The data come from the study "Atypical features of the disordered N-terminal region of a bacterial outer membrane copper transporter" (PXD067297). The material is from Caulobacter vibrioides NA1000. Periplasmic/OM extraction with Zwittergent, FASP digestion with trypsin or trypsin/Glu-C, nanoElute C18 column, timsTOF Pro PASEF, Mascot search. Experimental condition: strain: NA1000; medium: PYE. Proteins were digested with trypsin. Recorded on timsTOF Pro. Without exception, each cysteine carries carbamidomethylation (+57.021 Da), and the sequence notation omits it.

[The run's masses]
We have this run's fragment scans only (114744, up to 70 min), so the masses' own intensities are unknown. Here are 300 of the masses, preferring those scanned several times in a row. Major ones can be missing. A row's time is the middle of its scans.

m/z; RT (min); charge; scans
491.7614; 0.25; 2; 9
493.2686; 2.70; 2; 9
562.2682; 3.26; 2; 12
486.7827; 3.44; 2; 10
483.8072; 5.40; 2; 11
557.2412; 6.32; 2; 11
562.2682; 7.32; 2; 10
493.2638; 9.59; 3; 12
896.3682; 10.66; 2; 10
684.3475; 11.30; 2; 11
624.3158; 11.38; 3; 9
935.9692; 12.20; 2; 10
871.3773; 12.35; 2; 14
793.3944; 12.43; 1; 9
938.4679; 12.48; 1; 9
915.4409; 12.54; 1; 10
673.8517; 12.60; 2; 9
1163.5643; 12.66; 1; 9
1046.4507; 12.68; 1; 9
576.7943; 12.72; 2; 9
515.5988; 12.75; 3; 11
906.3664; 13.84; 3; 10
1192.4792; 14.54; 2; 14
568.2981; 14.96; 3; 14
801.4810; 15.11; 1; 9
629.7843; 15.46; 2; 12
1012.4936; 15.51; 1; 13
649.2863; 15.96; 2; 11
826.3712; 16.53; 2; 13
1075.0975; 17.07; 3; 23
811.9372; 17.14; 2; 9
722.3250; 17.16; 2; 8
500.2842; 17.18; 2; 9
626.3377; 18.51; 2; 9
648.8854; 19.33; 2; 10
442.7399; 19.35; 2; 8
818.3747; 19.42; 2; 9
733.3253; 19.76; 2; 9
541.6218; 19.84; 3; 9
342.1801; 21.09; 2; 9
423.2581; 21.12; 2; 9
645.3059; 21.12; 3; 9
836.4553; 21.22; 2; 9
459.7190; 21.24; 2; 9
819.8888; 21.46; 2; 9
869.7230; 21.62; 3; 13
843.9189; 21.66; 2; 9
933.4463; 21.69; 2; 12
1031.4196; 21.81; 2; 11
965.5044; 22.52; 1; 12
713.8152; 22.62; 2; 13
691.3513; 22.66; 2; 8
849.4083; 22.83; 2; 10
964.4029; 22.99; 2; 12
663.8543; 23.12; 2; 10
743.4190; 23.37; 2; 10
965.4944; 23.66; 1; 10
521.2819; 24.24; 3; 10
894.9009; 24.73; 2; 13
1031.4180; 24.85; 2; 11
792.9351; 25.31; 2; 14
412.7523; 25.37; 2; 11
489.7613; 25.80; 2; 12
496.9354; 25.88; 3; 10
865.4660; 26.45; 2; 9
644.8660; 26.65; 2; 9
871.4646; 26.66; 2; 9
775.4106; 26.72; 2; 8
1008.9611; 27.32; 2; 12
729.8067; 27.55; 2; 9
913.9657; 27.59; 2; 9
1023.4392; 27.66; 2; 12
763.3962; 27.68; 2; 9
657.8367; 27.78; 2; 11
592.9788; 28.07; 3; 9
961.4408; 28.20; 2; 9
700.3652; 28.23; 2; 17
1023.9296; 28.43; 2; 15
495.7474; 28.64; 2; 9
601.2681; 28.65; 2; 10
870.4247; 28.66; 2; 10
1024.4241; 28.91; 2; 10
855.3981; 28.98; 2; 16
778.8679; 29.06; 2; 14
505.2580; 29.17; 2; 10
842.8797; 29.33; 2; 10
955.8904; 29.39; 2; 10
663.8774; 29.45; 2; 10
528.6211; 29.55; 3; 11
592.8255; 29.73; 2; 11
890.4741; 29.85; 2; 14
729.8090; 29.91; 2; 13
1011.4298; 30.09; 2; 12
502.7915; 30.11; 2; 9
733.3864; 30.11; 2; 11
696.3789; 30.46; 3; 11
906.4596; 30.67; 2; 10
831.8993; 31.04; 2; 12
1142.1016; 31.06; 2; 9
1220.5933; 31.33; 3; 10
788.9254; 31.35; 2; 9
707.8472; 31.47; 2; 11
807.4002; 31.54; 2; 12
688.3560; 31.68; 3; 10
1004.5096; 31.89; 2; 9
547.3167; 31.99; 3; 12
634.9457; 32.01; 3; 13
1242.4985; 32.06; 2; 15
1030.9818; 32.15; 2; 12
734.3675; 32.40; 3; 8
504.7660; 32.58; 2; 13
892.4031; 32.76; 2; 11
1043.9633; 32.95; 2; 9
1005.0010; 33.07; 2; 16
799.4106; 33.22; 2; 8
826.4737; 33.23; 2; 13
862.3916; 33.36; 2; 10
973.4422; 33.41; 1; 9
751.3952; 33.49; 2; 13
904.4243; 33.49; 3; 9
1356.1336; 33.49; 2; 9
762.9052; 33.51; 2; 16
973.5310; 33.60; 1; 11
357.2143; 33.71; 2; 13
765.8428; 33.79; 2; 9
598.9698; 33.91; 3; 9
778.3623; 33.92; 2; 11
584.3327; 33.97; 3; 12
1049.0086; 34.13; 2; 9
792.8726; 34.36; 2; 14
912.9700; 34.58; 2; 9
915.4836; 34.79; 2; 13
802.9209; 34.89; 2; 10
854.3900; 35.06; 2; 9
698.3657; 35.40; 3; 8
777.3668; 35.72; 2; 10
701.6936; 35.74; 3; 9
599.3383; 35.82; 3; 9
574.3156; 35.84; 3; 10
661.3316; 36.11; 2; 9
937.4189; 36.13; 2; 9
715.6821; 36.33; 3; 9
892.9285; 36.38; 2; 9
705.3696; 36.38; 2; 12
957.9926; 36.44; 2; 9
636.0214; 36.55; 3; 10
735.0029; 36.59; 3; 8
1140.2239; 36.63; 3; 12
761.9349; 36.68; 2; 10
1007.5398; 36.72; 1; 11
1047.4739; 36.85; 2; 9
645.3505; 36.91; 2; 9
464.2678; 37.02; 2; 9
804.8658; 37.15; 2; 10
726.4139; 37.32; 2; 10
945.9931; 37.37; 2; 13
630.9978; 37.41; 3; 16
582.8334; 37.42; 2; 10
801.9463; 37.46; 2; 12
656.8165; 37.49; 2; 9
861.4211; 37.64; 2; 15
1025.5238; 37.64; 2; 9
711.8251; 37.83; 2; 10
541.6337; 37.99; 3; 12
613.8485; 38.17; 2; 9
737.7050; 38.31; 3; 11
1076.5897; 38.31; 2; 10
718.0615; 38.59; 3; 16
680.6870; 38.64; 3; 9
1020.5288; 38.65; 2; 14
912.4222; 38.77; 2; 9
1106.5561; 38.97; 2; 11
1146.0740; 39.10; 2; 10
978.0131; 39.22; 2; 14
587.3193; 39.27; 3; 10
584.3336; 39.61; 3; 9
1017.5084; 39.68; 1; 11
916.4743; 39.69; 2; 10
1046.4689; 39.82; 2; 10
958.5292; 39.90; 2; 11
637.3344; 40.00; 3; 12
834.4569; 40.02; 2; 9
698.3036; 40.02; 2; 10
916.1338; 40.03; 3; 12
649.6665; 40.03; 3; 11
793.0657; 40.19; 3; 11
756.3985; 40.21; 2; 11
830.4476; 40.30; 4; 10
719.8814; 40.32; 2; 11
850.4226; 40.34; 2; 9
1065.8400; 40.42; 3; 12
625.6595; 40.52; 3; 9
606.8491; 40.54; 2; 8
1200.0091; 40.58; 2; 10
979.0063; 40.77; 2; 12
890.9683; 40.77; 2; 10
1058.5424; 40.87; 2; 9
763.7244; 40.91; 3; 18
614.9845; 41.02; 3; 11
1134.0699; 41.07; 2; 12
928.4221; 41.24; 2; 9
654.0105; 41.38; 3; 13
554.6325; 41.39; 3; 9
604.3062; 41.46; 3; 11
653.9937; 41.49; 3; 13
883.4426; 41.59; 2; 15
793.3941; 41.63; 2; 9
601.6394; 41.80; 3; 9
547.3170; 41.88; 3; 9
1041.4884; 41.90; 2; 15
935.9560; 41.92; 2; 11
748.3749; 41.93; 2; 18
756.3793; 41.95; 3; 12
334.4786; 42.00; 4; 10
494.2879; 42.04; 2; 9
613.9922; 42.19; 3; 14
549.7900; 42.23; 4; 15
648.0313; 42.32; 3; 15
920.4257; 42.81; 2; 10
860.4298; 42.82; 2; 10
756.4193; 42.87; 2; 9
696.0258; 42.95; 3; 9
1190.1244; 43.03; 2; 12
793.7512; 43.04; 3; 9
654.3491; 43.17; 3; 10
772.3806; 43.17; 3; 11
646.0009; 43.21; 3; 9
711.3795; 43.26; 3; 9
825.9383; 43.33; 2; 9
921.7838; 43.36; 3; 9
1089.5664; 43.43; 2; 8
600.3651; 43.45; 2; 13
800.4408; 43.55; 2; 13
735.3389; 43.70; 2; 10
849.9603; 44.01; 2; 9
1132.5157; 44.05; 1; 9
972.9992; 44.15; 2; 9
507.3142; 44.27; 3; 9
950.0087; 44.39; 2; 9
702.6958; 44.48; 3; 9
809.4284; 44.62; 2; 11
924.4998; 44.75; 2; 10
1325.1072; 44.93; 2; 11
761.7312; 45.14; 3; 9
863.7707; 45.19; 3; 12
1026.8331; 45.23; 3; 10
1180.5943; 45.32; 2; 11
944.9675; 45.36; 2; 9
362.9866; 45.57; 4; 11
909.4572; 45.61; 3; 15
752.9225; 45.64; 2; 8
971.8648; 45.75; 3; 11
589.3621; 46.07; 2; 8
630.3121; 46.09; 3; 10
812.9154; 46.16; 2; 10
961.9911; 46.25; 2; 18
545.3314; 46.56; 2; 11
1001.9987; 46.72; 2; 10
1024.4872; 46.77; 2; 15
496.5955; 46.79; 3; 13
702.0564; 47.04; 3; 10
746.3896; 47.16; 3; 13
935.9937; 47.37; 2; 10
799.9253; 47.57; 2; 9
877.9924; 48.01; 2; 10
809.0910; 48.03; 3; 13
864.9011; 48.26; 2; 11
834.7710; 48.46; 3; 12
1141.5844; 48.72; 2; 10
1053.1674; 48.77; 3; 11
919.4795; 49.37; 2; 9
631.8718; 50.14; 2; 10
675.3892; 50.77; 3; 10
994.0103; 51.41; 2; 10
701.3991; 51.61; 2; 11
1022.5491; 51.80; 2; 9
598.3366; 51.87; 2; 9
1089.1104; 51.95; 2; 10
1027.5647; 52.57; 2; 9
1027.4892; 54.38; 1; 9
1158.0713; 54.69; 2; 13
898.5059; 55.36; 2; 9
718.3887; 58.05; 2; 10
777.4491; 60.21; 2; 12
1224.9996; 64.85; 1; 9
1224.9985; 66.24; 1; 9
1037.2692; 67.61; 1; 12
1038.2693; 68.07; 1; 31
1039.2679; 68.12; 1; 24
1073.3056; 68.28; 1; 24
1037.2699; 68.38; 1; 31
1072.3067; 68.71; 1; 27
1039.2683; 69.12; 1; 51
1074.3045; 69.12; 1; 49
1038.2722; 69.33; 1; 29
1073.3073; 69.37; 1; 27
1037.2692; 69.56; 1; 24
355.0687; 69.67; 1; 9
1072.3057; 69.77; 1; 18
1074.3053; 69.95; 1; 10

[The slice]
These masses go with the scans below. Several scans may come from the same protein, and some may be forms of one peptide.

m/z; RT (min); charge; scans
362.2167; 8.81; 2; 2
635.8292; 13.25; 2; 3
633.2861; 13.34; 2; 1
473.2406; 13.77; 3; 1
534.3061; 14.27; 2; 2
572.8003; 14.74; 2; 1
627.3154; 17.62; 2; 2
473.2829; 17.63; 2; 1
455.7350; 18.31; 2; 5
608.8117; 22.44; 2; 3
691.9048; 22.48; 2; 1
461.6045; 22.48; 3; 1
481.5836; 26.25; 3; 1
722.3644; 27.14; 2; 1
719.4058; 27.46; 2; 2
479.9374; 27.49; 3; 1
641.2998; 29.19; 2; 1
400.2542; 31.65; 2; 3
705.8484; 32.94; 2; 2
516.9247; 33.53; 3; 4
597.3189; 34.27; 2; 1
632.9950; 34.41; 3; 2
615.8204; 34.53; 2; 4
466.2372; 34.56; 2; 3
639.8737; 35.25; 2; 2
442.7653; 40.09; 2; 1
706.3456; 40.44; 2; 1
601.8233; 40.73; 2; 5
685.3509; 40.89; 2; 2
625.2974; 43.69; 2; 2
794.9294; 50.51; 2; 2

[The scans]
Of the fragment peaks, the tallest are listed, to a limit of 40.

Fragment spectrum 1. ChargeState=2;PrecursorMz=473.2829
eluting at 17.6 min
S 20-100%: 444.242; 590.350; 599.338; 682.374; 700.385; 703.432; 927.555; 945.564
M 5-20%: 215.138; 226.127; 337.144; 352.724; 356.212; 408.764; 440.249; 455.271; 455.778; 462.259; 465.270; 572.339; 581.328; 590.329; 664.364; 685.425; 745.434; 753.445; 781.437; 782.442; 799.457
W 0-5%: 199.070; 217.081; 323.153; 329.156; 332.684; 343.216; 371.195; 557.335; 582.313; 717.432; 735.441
Explained peaks:
ion	m/z
precursor	945.56
y6	703.43
y5	590.35
b6-H2O	682.37
y4-H2O	444.24
b5	599.34
b6	700.39
b5-H2O	581.33
y7(2+)	408.76
a2	215.14
b7	799.46
b7-H2O	781.44
y4	462.26
y5-H2O	572.34
y6-H2O	685.43
b3	356.21
y6-H2O(2+)	343.22
b5-NH3	582.31
int DT-H2O	199.07
int DT	217.08
Top candidate: ELLKDTVK
Estimated confidence: 99%

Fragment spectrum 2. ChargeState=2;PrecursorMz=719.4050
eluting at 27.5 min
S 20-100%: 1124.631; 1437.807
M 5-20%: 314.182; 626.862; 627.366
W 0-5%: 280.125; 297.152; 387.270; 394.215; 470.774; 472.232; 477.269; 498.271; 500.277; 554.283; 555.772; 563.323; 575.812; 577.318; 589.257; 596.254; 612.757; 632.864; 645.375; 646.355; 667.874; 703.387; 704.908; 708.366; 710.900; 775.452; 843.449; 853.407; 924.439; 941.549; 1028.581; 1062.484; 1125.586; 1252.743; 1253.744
Explained peaks:
ion	m/z
precursor	1437.81
y10	1124.63
y11(2+)+i	627.37
y11(2+)	626.86
b3	314.18
precursor-NH3(2+)	710.90
b3-NH3	297.15
y3	387.27
y11+i	1253.74
y8(2+)	470.77
b4-NH3	394.22
int PVVEE	554.28
b11(2+)	575.81
b8-H2O	775.45
b5	498.27
y11	1252.74
b6-H2O	577.32
Top candidate: NAKPSPVVEEVIR
Estimated confidence: 90%

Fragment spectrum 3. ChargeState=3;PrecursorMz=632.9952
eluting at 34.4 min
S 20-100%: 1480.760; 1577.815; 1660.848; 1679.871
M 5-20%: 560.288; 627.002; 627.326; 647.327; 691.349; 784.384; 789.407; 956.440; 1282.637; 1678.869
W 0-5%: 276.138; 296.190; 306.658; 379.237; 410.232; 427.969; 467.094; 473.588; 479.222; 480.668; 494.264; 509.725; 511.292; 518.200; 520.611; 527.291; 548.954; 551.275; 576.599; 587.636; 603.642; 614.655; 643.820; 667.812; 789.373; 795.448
Explained peaks:
ion	m/z
y14	1577.82
y15-H2O	1660.85
y13	1480.76
y15+i	1679.87
precursor-NH3(3+)	627.33
y14(2+)	789.41
y15	1678.87
y8	956.44
y11	1282.64
y5	647.33
y12(2+)	691.35
y6	784.38
precursor-H2O(3+)	627.00
Top candidate: AFTPVVNVIGDHATYHR
Estimated confidence: 99%

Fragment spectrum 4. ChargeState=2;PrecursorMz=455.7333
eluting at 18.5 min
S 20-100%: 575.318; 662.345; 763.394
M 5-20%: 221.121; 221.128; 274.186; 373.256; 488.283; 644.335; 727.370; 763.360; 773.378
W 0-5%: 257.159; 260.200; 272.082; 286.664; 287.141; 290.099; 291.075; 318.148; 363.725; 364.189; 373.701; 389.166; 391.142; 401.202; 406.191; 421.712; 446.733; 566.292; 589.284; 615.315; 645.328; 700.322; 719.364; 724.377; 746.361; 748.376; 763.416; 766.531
Explained peaks:
ion	m/z
y6	662.35
y7	763.39
y5	575.32
y3	373.26
y4	488.28
y6-H2O	644.34
a2	221.13
y2	274.19
y7-NH3	746.36
int SSDV	389.17
int SSD	290.10
y6-NH3	645.33
y2-NH3	257.16
b3-H2O	318.15
int SDVV	401.20
precursor-H2O(2+)	446.73
Top candidate: FTSSDVVR
Estimated confidence: 99%

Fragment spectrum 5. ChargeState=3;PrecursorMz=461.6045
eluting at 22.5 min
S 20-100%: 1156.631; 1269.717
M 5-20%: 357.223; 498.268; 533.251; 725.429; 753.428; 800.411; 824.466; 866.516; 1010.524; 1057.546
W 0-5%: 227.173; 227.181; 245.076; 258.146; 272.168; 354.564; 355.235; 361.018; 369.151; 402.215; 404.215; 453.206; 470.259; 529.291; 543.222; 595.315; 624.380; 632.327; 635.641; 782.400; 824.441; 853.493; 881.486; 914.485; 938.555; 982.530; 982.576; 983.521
Explained peaks:
ion	m/z
y11	1156.63
y12	1269.72
y10	1057.55
y8	800.41
int VTR	357.22
y5	533.25
y10(2+)	529.29
b2	227.17
y4	404.22
y2-H2O	258.15
y6	632.33
y8-H2O	782.40
Top candidate: LIVTRPAVEAGEK
Estimated confidence: 99%

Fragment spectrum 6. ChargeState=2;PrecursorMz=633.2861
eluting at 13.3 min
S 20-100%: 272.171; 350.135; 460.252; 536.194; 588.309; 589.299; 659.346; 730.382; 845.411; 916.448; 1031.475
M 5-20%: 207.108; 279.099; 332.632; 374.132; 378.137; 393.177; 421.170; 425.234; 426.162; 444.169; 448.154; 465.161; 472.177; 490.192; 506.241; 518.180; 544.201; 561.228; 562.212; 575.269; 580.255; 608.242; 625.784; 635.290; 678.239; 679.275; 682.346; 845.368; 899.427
Explained peaks:
ion	m/z
y7	730.38
y10	1031.48
b3	350.14
y6	659.35
y8	845.41
y4	460.25
y5	588.31
b5	536.19
y9	916.45
y2	272.17
int YDAD	465.16
int YD	279.10
b4	421.17
a4	393.18
y9-NH3	899.43
Top candidate: AYDADAAQSTPR
Estimated confidence: 90%

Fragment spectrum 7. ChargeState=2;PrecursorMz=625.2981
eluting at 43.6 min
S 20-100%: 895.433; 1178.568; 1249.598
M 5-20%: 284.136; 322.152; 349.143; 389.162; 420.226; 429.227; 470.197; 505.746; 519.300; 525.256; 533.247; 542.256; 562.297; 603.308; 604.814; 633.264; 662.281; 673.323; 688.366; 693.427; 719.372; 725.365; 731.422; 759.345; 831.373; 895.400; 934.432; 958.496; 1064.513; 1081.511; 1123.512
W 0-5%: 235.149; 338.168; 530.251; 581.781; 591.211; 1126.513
Explained peaks:
ion	m/z
precursor	1249.60
y10	1178.57
y8	895.43
y3	420.23
y9	1081.51
y4	519.30
Top candidate: APWDGGFVWSK
Estimated confidence: 90%

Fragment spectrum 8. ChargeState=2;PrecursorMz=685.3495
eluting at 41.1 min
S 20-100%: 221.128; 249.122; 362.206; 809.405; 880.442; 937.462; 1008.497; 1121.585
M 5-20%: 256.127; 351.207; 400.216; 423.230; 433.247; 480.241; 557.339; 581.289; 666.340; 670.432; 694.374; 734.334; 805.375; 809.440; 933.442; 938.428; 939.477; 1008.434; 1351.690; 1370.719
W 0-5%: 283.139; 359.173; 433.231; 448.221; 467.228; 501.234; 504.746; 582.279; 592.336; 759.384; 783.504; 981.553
Explained peaks:
ion	m/z
y10	1008.50
y9	937.46
y11	1121.59
b2	249.12
a2	221.13
y7	809.41
b3	362.21
y8	880.44
y5	581.29
y6	694.37
y3	351.21
b4	433.25
y4	480.24
y10(2+)	504.75
Top candidate: TFIAGADITEFGK
Estimated confidence: 99%

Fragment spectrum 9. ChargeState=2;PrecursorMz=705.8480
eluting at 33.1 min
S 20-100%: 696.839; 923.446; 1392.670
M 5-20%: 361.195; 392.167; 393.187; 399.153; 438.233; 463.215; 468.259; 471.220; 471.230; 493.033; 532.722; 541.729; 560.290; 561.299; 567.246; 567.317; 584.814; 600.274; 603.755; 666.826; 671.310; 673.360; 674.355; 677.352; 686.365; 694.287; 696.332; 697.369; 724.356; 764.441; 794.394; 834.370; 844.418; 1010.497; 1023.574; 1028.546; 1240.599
Explained peaks:
ion	m/z
precursor-H2O(2+)	696.84
y7	923.45
y6	794.39
b6-NH3	671.31
y2	361.20
b4-NH3	471.22
b5-NH3	600.27
b7-NH3	834.37
y4	560.29
Top candidate: QPYVEAYQAWR
Estimated confidence: 90%

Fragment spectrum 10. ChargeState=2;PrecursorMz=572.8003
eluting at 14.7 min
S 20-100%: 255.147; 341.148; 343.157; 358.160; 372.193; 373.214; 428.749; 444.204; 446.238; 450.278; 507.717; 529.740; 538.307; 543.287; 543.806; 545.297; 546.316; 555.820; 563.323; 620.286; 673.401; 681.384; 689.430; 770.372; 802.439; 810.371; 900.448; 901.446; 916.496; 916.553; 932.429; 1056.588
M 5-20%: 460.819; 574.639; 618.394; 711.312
Explained peaks:
ion	m/z
y8	916.50
y7	802.44
y6	673.40
b3	343.16
y5	545.30
y4	446.24
Top candidate: DLNEKVEAAR
Estimated confidence: 99%

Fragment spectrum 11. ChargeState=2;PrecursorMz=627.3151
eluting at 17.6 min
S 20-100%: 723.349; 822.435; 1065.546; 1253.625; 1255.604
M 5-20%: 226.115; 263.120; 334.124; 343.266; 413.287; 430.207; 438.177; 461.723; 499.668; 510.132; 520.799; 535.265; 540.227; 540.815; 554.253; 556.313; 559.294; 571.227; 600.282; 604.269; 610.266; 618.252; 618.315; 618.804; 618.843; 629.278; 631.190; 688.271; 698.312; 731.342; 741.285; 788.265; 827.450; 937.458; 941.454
Explained peaks:
ion	m/z
precursor	1253.63
y9	1065.55
y7	822.44
y6	723.35
y5	610.27
y8	937.46
b10(2+)	554.25
precursor-H2O(2+)	618.32
y3	438.18
precursor-NH3(2+)	618.80
Top candidate: TSKDVIATCMK
Estimated confidence: 99%

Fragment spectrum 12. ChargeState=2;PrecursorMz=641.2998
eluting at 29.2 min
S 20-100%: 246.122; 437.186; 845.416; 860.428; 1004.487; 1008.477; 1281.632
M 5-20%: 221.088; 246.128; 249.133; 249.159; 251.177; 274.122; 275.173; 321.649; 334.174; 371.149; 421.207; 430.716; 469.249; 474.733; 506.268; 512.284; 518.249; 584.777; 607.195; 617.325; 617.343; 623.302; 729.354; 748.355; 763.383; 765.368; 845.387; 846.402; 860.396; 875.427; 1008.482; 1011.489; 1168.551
Explained peaks:
ion	m/z
y8	845.42
b3	437.19
a2	246.13
b2	274.12
y9	1008.48
y7	748.36
y6	617.33
y5	518.25
y3	275.17
Top candidate: CLYPMVNEGAK
Estimated confidence: 99%
Probably mixed in: LYGSPQEMSLR, 2+, precursor 640.82. Ions: b3 334.17, b4 421.21, y7 860.43, y9 1004.49

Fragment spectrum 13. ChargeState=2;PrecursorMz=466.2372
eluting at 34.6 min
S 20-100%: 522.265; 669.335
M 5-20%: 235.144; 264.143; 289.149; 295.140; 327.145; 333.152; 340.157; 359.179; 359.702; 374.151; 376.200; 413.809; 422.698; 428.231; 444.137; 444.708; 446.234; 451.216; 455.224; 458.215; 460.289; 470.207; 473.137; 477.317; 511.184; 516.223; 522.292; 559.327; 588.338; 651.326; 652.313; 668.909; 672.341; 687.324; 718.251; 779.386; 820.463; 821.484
Explained peaks:
ion	m/z
y5	669.34
y4	522.27
a2	235.14
y6-NH3(2+)	376.20
y5-H2O	651.33
y5-NH3	652.31
Top candidate: YVFFAER
Estimated confidence: 90%

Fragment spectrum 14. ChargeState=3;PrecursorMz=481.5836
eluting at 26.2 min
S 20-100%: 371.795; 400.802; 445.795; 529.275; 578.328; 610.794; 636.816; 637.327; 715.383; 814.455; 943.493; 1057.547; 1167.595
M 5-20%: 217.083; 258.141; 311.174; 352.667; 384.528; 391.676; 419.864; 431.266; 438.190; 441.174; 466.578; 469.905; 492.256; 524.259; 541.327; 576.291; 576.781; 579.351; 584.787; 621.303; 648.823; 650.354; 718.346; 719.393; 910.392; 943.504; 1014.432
Explained peaks:
ion	m/z
y6	715.38
y10(2+)	529.28
y7	814.46
y10	1057.55
y11-H2O	1167.60
y12(2+)	636.82
y5	578.33
y9-NH3(2+)	492.26
y11-NH3(2+)	584.79
y4	431.27
b3	258.14
y8	943.50
b13(2+)	648.82
Top candidate: GLSQGGEVHFNGIK
Estimated confidence: 99%

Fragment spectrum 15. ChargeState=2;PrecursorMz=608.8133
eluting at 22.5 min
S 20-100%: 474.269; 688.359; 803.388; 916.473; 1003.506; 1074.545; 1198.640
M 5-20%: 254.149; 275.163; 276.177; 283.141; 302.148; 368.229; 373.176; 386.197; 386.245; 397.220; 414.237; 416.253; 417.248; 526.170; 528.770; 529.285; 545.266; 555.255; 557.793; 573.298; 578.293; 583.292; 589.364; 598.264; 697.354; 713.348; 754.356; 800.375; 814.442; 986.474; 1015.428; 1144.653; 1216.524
Explained peaks:
ion	m/z
y9	803.39
y8	688.36
y11	1003.51
y12	1074.55
y10	916.47
y6	474.27
y11-NH3	986.47
y5	417.25
b5	414.24
b9	800.38
b4-H2O	283.14
y13(2+)	573.30
y12-H2O(2+)	528.77
Top candidate: AAASLDDVGAAAGK
Estimated confidence: 99%

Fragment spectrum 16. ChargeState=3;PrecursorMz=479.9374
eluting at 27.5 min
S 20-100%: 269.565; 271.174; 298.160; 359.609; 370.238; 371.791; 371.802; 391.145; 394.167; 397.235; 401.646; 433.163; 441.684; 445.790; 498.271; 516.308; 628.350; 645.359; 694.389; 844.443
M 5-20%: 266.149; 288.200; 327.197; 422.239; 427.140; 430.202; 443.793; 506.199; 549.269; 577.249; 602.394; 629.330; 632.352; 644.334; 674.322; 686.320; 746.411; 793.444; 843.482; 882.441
Explained peaks:
ion	m/z
y4	516.31
b7	694.39
y5	645.36
b8(2+)	397.24
b6(2+)	298.16
y2-NH3	271.17
b5	498.27
y3-NH3	370.24
y2	288.20
b8	793.44
b12(2+)	632.35
y7	843.48
Top candidate: NAKPSPVVEEVIR
Estimated confidence: 99%

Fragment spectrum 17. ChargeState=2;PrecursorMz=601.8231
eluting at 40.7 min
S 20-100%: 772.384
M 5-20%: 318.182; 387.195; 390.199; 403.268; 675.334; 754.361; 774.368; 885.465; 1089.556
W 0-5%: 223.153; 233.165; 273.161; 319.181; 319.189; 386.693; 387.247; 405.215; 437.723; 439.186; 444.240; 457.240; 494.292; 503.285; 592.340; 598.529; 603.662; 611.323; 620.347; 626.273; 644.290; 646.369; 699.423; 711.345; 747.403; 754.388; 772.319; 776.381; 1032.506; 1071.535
Explained peaks:
ion	m/z
y7	772.38
y8	885.47
b3	318.18
y10	1089.56
y6	675.33
y7-H2O	754.36
y3	390.20
y7(2+)	386.69
y4	503.29
y10-H2O	1071.54
Top candidate: LGFLPGDLNEK
Estimated confidence: 99%

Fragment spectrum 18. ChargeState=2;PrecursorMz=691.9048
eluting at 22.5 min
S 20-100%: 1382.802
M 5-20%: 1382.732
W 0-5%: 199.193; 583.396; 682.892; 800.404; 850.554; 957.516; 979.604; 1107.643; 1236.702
Explained peaks:
ion	m/z
precursor	1382.80
y8	800.40
b12	1236.70
precursor-H2O(2+)	682.89
b9	979.60
b11	1107.64
b5	583.40
b8	850.55
Top candidate: LIVTRPAVEAGEK
Estimated confidence: 90%

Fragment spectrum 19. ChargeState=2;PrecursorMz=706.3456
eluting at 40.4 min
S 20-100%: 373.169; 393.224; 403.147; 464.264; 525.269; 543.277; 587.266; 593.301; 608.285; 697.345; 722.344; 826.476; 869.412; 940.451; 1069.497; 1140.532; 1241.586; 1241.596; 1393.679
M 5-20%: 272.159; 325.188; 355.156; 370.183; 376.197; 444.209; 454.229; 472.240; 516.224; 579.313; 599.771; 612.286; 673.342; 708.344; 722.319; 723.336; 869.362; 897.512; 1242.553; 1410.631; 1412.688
Explained peaks:
ion	m/z
y7	869.41
y8	940.45
y9	1069.50
y11	1241.59
y5	593.30
y10	1140.53
y6	722.34
precursor-H2O(2+)	697.35
b6	543.28
y4	464.26
y3	393.22
int ATAE	373.17
b6-H2O	525.27
b4-H2O	325.19
b3	272.16
b5	472.24
b5-H2O	454.23
y3-NH3	376.20
y11-H2O(2+)	612.29
Top candidate: VATAEAFEEAFAR
Estimated confidence: 99%

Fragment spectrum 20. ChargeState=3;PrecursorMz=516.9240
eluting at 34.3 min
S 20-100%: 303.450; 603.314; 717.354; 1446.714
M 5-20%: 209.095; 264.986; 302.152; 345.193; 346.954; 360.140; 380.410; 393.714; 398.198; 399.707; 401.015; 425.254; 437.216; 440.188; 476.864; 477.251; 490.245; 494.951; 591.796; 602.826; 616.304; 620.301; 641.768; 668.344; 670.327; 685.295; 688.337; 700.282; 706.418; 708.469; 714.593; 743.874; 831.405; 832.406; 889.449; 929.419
Explained peaks:
ion	m/z
y5	603.31
y13	1446.71
b7	717.35
y7+i	832.41
y12(2+)	688.34
int MPM	360.14
y7	831.41
Top candidate: TAGDKPFPMPMEVK as its M+1 isotope
Estimated confidence: 80%

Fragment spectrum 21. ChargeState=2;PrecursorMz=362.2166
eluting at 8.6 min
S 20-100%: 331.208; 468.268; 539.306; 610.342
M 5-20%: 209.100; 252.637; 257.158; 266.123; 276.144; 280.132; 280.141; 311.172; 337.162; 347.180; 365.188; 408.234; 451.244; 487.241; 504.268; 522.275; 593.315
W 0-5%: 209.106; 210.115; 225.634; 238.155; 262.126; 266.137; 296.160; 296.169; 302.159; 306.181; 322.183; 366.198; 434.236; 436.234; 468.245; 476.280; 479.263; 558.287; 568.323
Explained peaks:
ion	m/z
y4	468.27
y6	610.34
y5	539.31
y3	331.21
int AAH	280.14
y4-NH3	451.24
y5-NH3	522.28
y6-NH3	593.32
int AAHG	337.16
y2-NH3	257.16
int AHG	266.12
b3-H2O	238.16
Top candidate: LAAHGVR
Estimated confidence: 99%

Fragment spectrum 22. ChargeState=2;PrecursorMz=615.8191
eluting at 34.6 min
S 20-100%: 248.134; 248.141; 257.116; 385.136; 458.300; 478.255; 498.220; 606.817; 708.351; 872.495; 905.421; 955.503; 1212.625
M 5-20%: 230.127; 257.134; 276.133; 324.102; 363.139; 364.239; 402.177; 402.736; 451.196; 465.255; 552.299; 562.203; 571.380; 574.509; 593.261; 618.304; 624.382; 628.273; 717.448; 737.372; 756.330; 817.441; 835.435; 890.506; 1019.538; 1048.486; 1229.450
Explained peaks: no ion series assigned
Top candidate: not identified

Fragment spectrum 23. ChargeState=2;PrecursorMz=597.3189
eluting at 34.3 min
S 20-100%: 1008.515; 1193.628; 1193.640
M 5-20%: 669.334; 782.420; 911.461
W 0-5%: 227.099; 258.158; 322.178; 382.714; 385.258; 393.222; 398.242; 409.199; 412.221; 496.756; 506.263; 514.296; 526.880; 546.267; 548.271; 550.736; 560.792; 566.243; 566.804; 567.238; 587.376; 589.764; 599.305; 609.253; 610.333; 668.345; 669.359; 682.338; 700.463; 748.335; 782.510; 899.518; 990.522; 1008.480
Explained peaks:
ion	m/z
y8	1008.52
precursor	1193.63
y6	782.42
y7	911.46
y5	669.33
b4	412.22
y3	393.22
Top candidate: GKPEIFEAFR
Estimated confidence: 99%

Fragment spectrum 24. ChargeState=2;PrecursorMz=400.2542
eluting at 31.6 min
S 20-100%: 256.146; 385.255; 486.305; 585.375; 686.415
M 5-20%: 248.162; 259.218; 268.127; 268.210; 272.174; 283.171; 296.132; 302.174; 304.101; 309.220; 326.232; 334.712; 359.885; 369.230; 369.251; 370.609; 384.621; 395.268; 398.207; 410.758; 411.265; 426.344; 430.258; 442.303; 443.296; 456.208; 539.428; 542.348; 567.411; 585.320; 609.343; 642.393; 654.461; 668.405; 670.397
Explained peaks:
ion	m/z
y4	486.31
y5	585.38
y6	686.42
y3	385.26
y6-H2O	668.41
int TVT	302.17
y6-H2O(2+)	334.71
int VTLP	411.27
y2	272.17
Top candidate: LTVTLPR
Estimated confidence: 95%

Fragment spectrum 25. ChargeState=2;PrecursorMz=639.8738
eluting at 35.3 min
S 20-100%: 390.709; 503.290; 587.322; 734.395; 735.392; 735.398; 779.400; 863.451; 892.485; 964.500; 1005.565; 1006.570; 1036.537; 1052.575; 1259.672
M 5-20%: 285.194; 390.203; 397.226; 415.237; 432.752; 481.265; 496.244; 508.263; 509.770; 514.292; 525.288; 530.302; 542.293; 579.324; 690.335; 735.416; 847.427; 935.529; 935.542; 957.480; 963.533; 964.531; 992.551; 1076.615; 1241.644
Explained peaks:
ion	m/z
y10	1052.58
b9+i	1006.57
b9(2+)	503.29
b9	1005.57
Top candidate: ILPERPVEALAA
Estimated confidence: 60%
Probably mixed in: AGLATQFGNLAGR, 2+, precursor 638.34. Ions: y5 530.30, b6 542.29, y6 587.32, y7 734.40

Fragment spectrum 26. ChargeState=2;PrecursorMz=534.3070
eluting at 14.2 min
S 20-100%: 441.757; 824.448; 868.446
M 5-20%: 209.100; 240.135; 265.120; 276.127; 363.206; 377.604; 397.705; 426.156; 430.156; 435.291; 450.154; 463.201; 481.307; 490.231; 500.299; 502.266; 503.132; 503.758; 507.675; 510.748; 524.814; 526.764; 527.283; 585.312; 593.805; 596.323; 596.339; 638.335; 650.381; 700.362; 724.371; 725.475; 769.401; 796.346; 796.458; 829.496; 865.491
Explained peaks:
ion	m/z
b8	824.45
y8-NH3(2+)	441.76
a8	796.46
b3	240.14
b6	596.34
Top candidate: APAKEVEVKP
Estimated confidence: 90%

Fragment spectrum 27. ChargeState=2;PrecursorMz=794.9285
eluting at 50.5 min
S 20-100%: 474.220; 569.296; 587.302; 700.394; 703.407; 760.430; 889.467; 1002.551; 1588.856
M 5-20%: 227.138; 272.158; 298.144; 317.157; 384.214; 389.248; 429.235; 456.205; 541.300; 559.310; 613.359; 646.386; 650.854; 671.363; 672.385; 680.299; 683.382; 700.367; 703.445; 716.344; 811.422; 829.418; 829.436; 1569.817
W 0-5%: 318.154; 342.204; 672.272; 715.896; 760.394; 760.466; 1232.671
Explained peaks:
ion	m/z
y8	760.43
y9	889.47
y10	1002.55
b7	700.39
precursor	1588.86
b5	474.22
y7	703.41
b6	587.30
b6-H2O	569.30
b5-H2O	456.21
y3	389.25
a6	559.31
int LSDL	429.24
b8	829.44
y6	646.39
b8-H2O	811.42
b3	272.16
y13-NH3(2+)	650.85
y14(2+)	715.90
Top candidate: SALSDLLEGGGTVLTR
Estimated confidence: 99%

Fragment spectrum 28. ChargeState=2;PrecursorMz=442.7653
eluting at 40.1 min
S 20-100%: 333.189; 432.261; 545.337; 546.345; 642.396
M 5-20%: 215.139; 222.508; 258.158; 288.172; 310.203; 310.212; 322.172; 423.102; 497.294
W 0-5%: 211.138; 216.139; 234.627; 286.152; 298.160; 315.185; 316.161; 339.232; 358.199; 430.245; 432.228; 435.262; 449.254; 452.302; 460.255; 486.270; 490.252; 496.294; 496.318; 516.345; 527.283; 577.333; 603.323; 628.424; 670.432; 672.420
Explained peaks:
ion	m/z
y5	642.40
y2	333.19
y3	432.26
y4	545.34
int PIV	310.21
b3-H2O	322.17
a2	215.14
b4-H2O	435.26
int PIVW	496.29
y2-NH3	316.16
Top candidate: ELPIVWK
Estimated confidence: 98%

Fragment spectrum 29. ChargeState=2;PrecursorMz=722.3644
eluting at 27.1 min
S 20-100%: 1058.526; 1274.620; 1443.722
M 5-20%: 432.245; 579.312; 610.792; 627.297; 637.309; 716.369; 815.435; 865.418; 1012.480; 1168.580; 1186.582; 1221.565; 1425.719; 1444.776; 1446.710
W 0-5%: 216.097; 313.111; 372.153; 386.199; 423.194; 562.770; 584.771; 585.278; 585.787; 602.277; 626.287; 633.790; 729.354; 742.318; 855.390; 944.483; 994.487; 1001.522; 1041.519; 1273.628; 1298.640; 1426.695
Relative to scan 14, this peptide measures about 0.99 Da heavier. Shifted by that mass: that scan's y4 to 432.25, y5 to 579.31, y6 to 716.37, y7 to 815.44, y8 to 944.48.
Explained peaks:
ion	m/z
precursor	1443.72
y10	1058.53
y12(2+)	637.31
y5	579.31
y11	1186.58
y6	716.37
y4	432.25
b9	865.42
y7	815.44
y11-H2O	1168.58
b10	1012.48
y12	1273.63
int GEVH	423.19
int QGGE	372.15
y8	944.48
b4	386.20
y11-NH3(2+)	585.28
Top candidate: GLSQGGEVHFN(+0.98)GIK
Estimated confidence: 85%

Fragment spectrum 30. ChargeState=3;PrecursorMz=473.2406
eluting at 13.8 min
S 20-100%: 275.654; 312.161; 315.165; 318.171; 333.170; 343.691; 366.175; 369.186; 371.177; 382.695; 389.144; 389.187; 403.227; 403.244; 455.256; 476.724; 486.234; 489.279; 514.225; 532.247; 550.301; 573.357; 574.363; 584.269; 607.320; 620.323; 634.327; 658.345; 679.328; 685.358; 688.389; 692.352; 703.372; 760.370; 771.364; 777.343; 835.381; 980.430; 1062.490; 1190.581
Explained peaks:
ion	m/z
y6	607.32
y3-NH3	315.17
y11	1190.58
y4	403.23
y5	550.30
y10	1062.49
y5(2+)	275.65
Top candidate: QVKPEDNGFAQGK
Estimated confidence: 90%

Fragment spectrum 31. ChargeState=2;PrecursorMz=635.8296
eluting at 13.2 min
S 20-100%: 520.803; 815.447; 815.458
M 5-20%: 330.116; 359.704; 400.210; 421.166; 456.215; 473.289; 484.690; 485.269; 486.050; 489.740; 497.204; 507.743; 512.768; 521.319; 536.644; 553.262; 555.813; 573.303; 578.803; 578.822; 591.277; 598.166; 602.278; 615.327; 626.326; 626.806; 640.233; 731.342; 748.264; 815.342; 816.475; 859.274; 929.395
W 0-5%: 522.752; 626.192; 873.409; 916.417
Explained peaks:
ion	m/z
y9(2+)	520.80
y7	815.45
y6(2+)	359.70
b4	456.22
b5	553.26
Top candidate: DDPKPGNFKPR
Estimated confidence: 80%

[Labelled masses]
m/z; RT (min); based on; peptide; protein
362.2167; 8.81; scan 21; LAAHGVR; Acetolactate synthase (A0A0H3C5S6)
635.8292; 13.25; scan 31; DDPKPGNFKPR (uncertain); Aminopeptidase N (A0A0H3C9F4), if the peptide is right
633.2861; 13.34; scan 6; AYDADAAQSTPR; phoH
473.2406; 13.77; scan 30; QVKPEDNGFAQGK; thiC
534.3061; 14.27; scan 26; APAKEVEVKP; ABC membrane transporter, periplasmic component (A0A0H3C9P7)
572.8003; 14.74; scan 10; DLNEKVEAAR; fadJ
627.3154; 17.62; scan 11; TSKDVIATCMK; fadJ
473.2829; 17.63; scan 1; ELLKDTVK; ABC membrane transporter, periplasmic component (A0A0H3C9P7)
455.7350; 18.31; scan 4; FTSSDVVR; phoH
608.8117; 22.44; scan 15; AAASLDDVGAAAGK; Conserved membrane spanning protein (A0A0H3C885)
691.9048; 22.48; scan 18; LIVTRPAVEAGEK; phoH
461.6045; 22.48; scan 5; LIVTRPAVEAGEK; phoH
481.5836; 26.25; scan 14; GLSQGGEVHFNGIK; ABC membrane transporter, periplasmic component (A0A0H3C9P7)
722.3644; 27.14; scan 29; GLSQGGEVHFN(+0.98)GIK; ABC membrane transporter, periplasmic component (A0A0H3C9P7)
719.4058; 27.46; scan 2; NAKPSPVVEEVIR; fadJ
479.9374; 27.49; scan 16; NAKPSPVVEEVIR; fadJ
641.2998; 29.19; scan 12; CLYPMVNEGAK; fadJ
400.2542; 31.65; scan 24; LTVTLPR; Aminopeptidase N (A0A0H3C9F4)
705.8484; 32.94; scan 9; QPYVEAYQAWR; Aminopeptidase N (A0A0H3C9F4)
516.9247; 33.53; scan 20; TAGDKPFPMPMEVK as its M+1 isotope (uncertain); Aminopeptidase N (A0A0H3C9F4), if the peptide is right
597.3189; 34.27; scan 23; GKPEIFEAFR; fadJ
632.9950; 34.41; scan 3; AFTPVVNVIGDHATYHR; Acetolactate synthase (A0A0H3C5S6)
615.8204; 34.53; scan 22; not assigned; -
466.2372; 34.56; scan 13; YVFFAER; fadJ
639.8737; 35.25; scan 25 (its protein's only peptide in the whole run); ILPERPVEALAA (uncertain); Chemotaxis protein cheW (A0A0H3CCB8), if the peptide is right (rests on one peptide)
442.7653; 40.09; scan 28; ELPIVWK; Conserved membrane spanning protein (A0A0H3C885)
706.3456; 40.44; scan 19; VATAEAFEEAFAR; Acetolactate synthase (A0A0H3C5S6)
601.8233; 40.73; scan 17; LGFLPGDLNEK; phoH
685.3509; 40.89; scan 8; TFIAGADITEFGK; fadJ
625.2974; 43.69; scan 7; APWDGGFVWSK; Aminopeptidase N (A0A0H3C9F4)
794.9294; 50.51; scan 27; SALSDLLEGGGTVLTR; ABC membrane transporter, periplasmic component (A0A0H3C9P7)

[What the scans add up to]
- Scans 1, 14, 26, 27 and 29: 4 peptides of ABC membrane transporter, periplasmic component (CCNA_02405, A0A0H3C9P7). These scans cover residues 50-63, 121-128, 140-155 and 303-312 of its 312 residues.
- Scans 2, 8, 10, 11, 12, 13, 16 and 23: 7 peptides of Multifunctional fatty acid oxidation complex subunit alpha FadJ (fadJ, A0A0H3CEI3). These scans cover residues 65-77, 209-228, 281-287, 460-470, 576-588 and 610-620 of its 696 residues.
- Scans 3, 19 and 21: 3 peptides of Acetolactate synthase (CCNA_00397, A0A0H3C5S6). These scans cover residues 89-105, 220-226 and 486-498 of its 512 residues.
- Scans 4, 5, 6, 17 and 18: 4 peptides of PhoH-like protein (phoH, A0A0H3C556). These scans cover residues 152-175, 286-293 and 303-314 of its 314 residues.
- Scans 7, 9 and 24: 3 peptides of Aminopeptidase N (CCNA_02281, A0A0H3C9F4). These scans cover residues 120-126, 150-160 and 559-569 of its 593 residues. Scans 20 and 31 may belong here too.
- Scans 15 and 28: 2 peptides of Conserved membrane spanning protein (CCNA_01502, A0A0H3C885). These scans cover residues 19-32 and 60-66 of its 314 residues.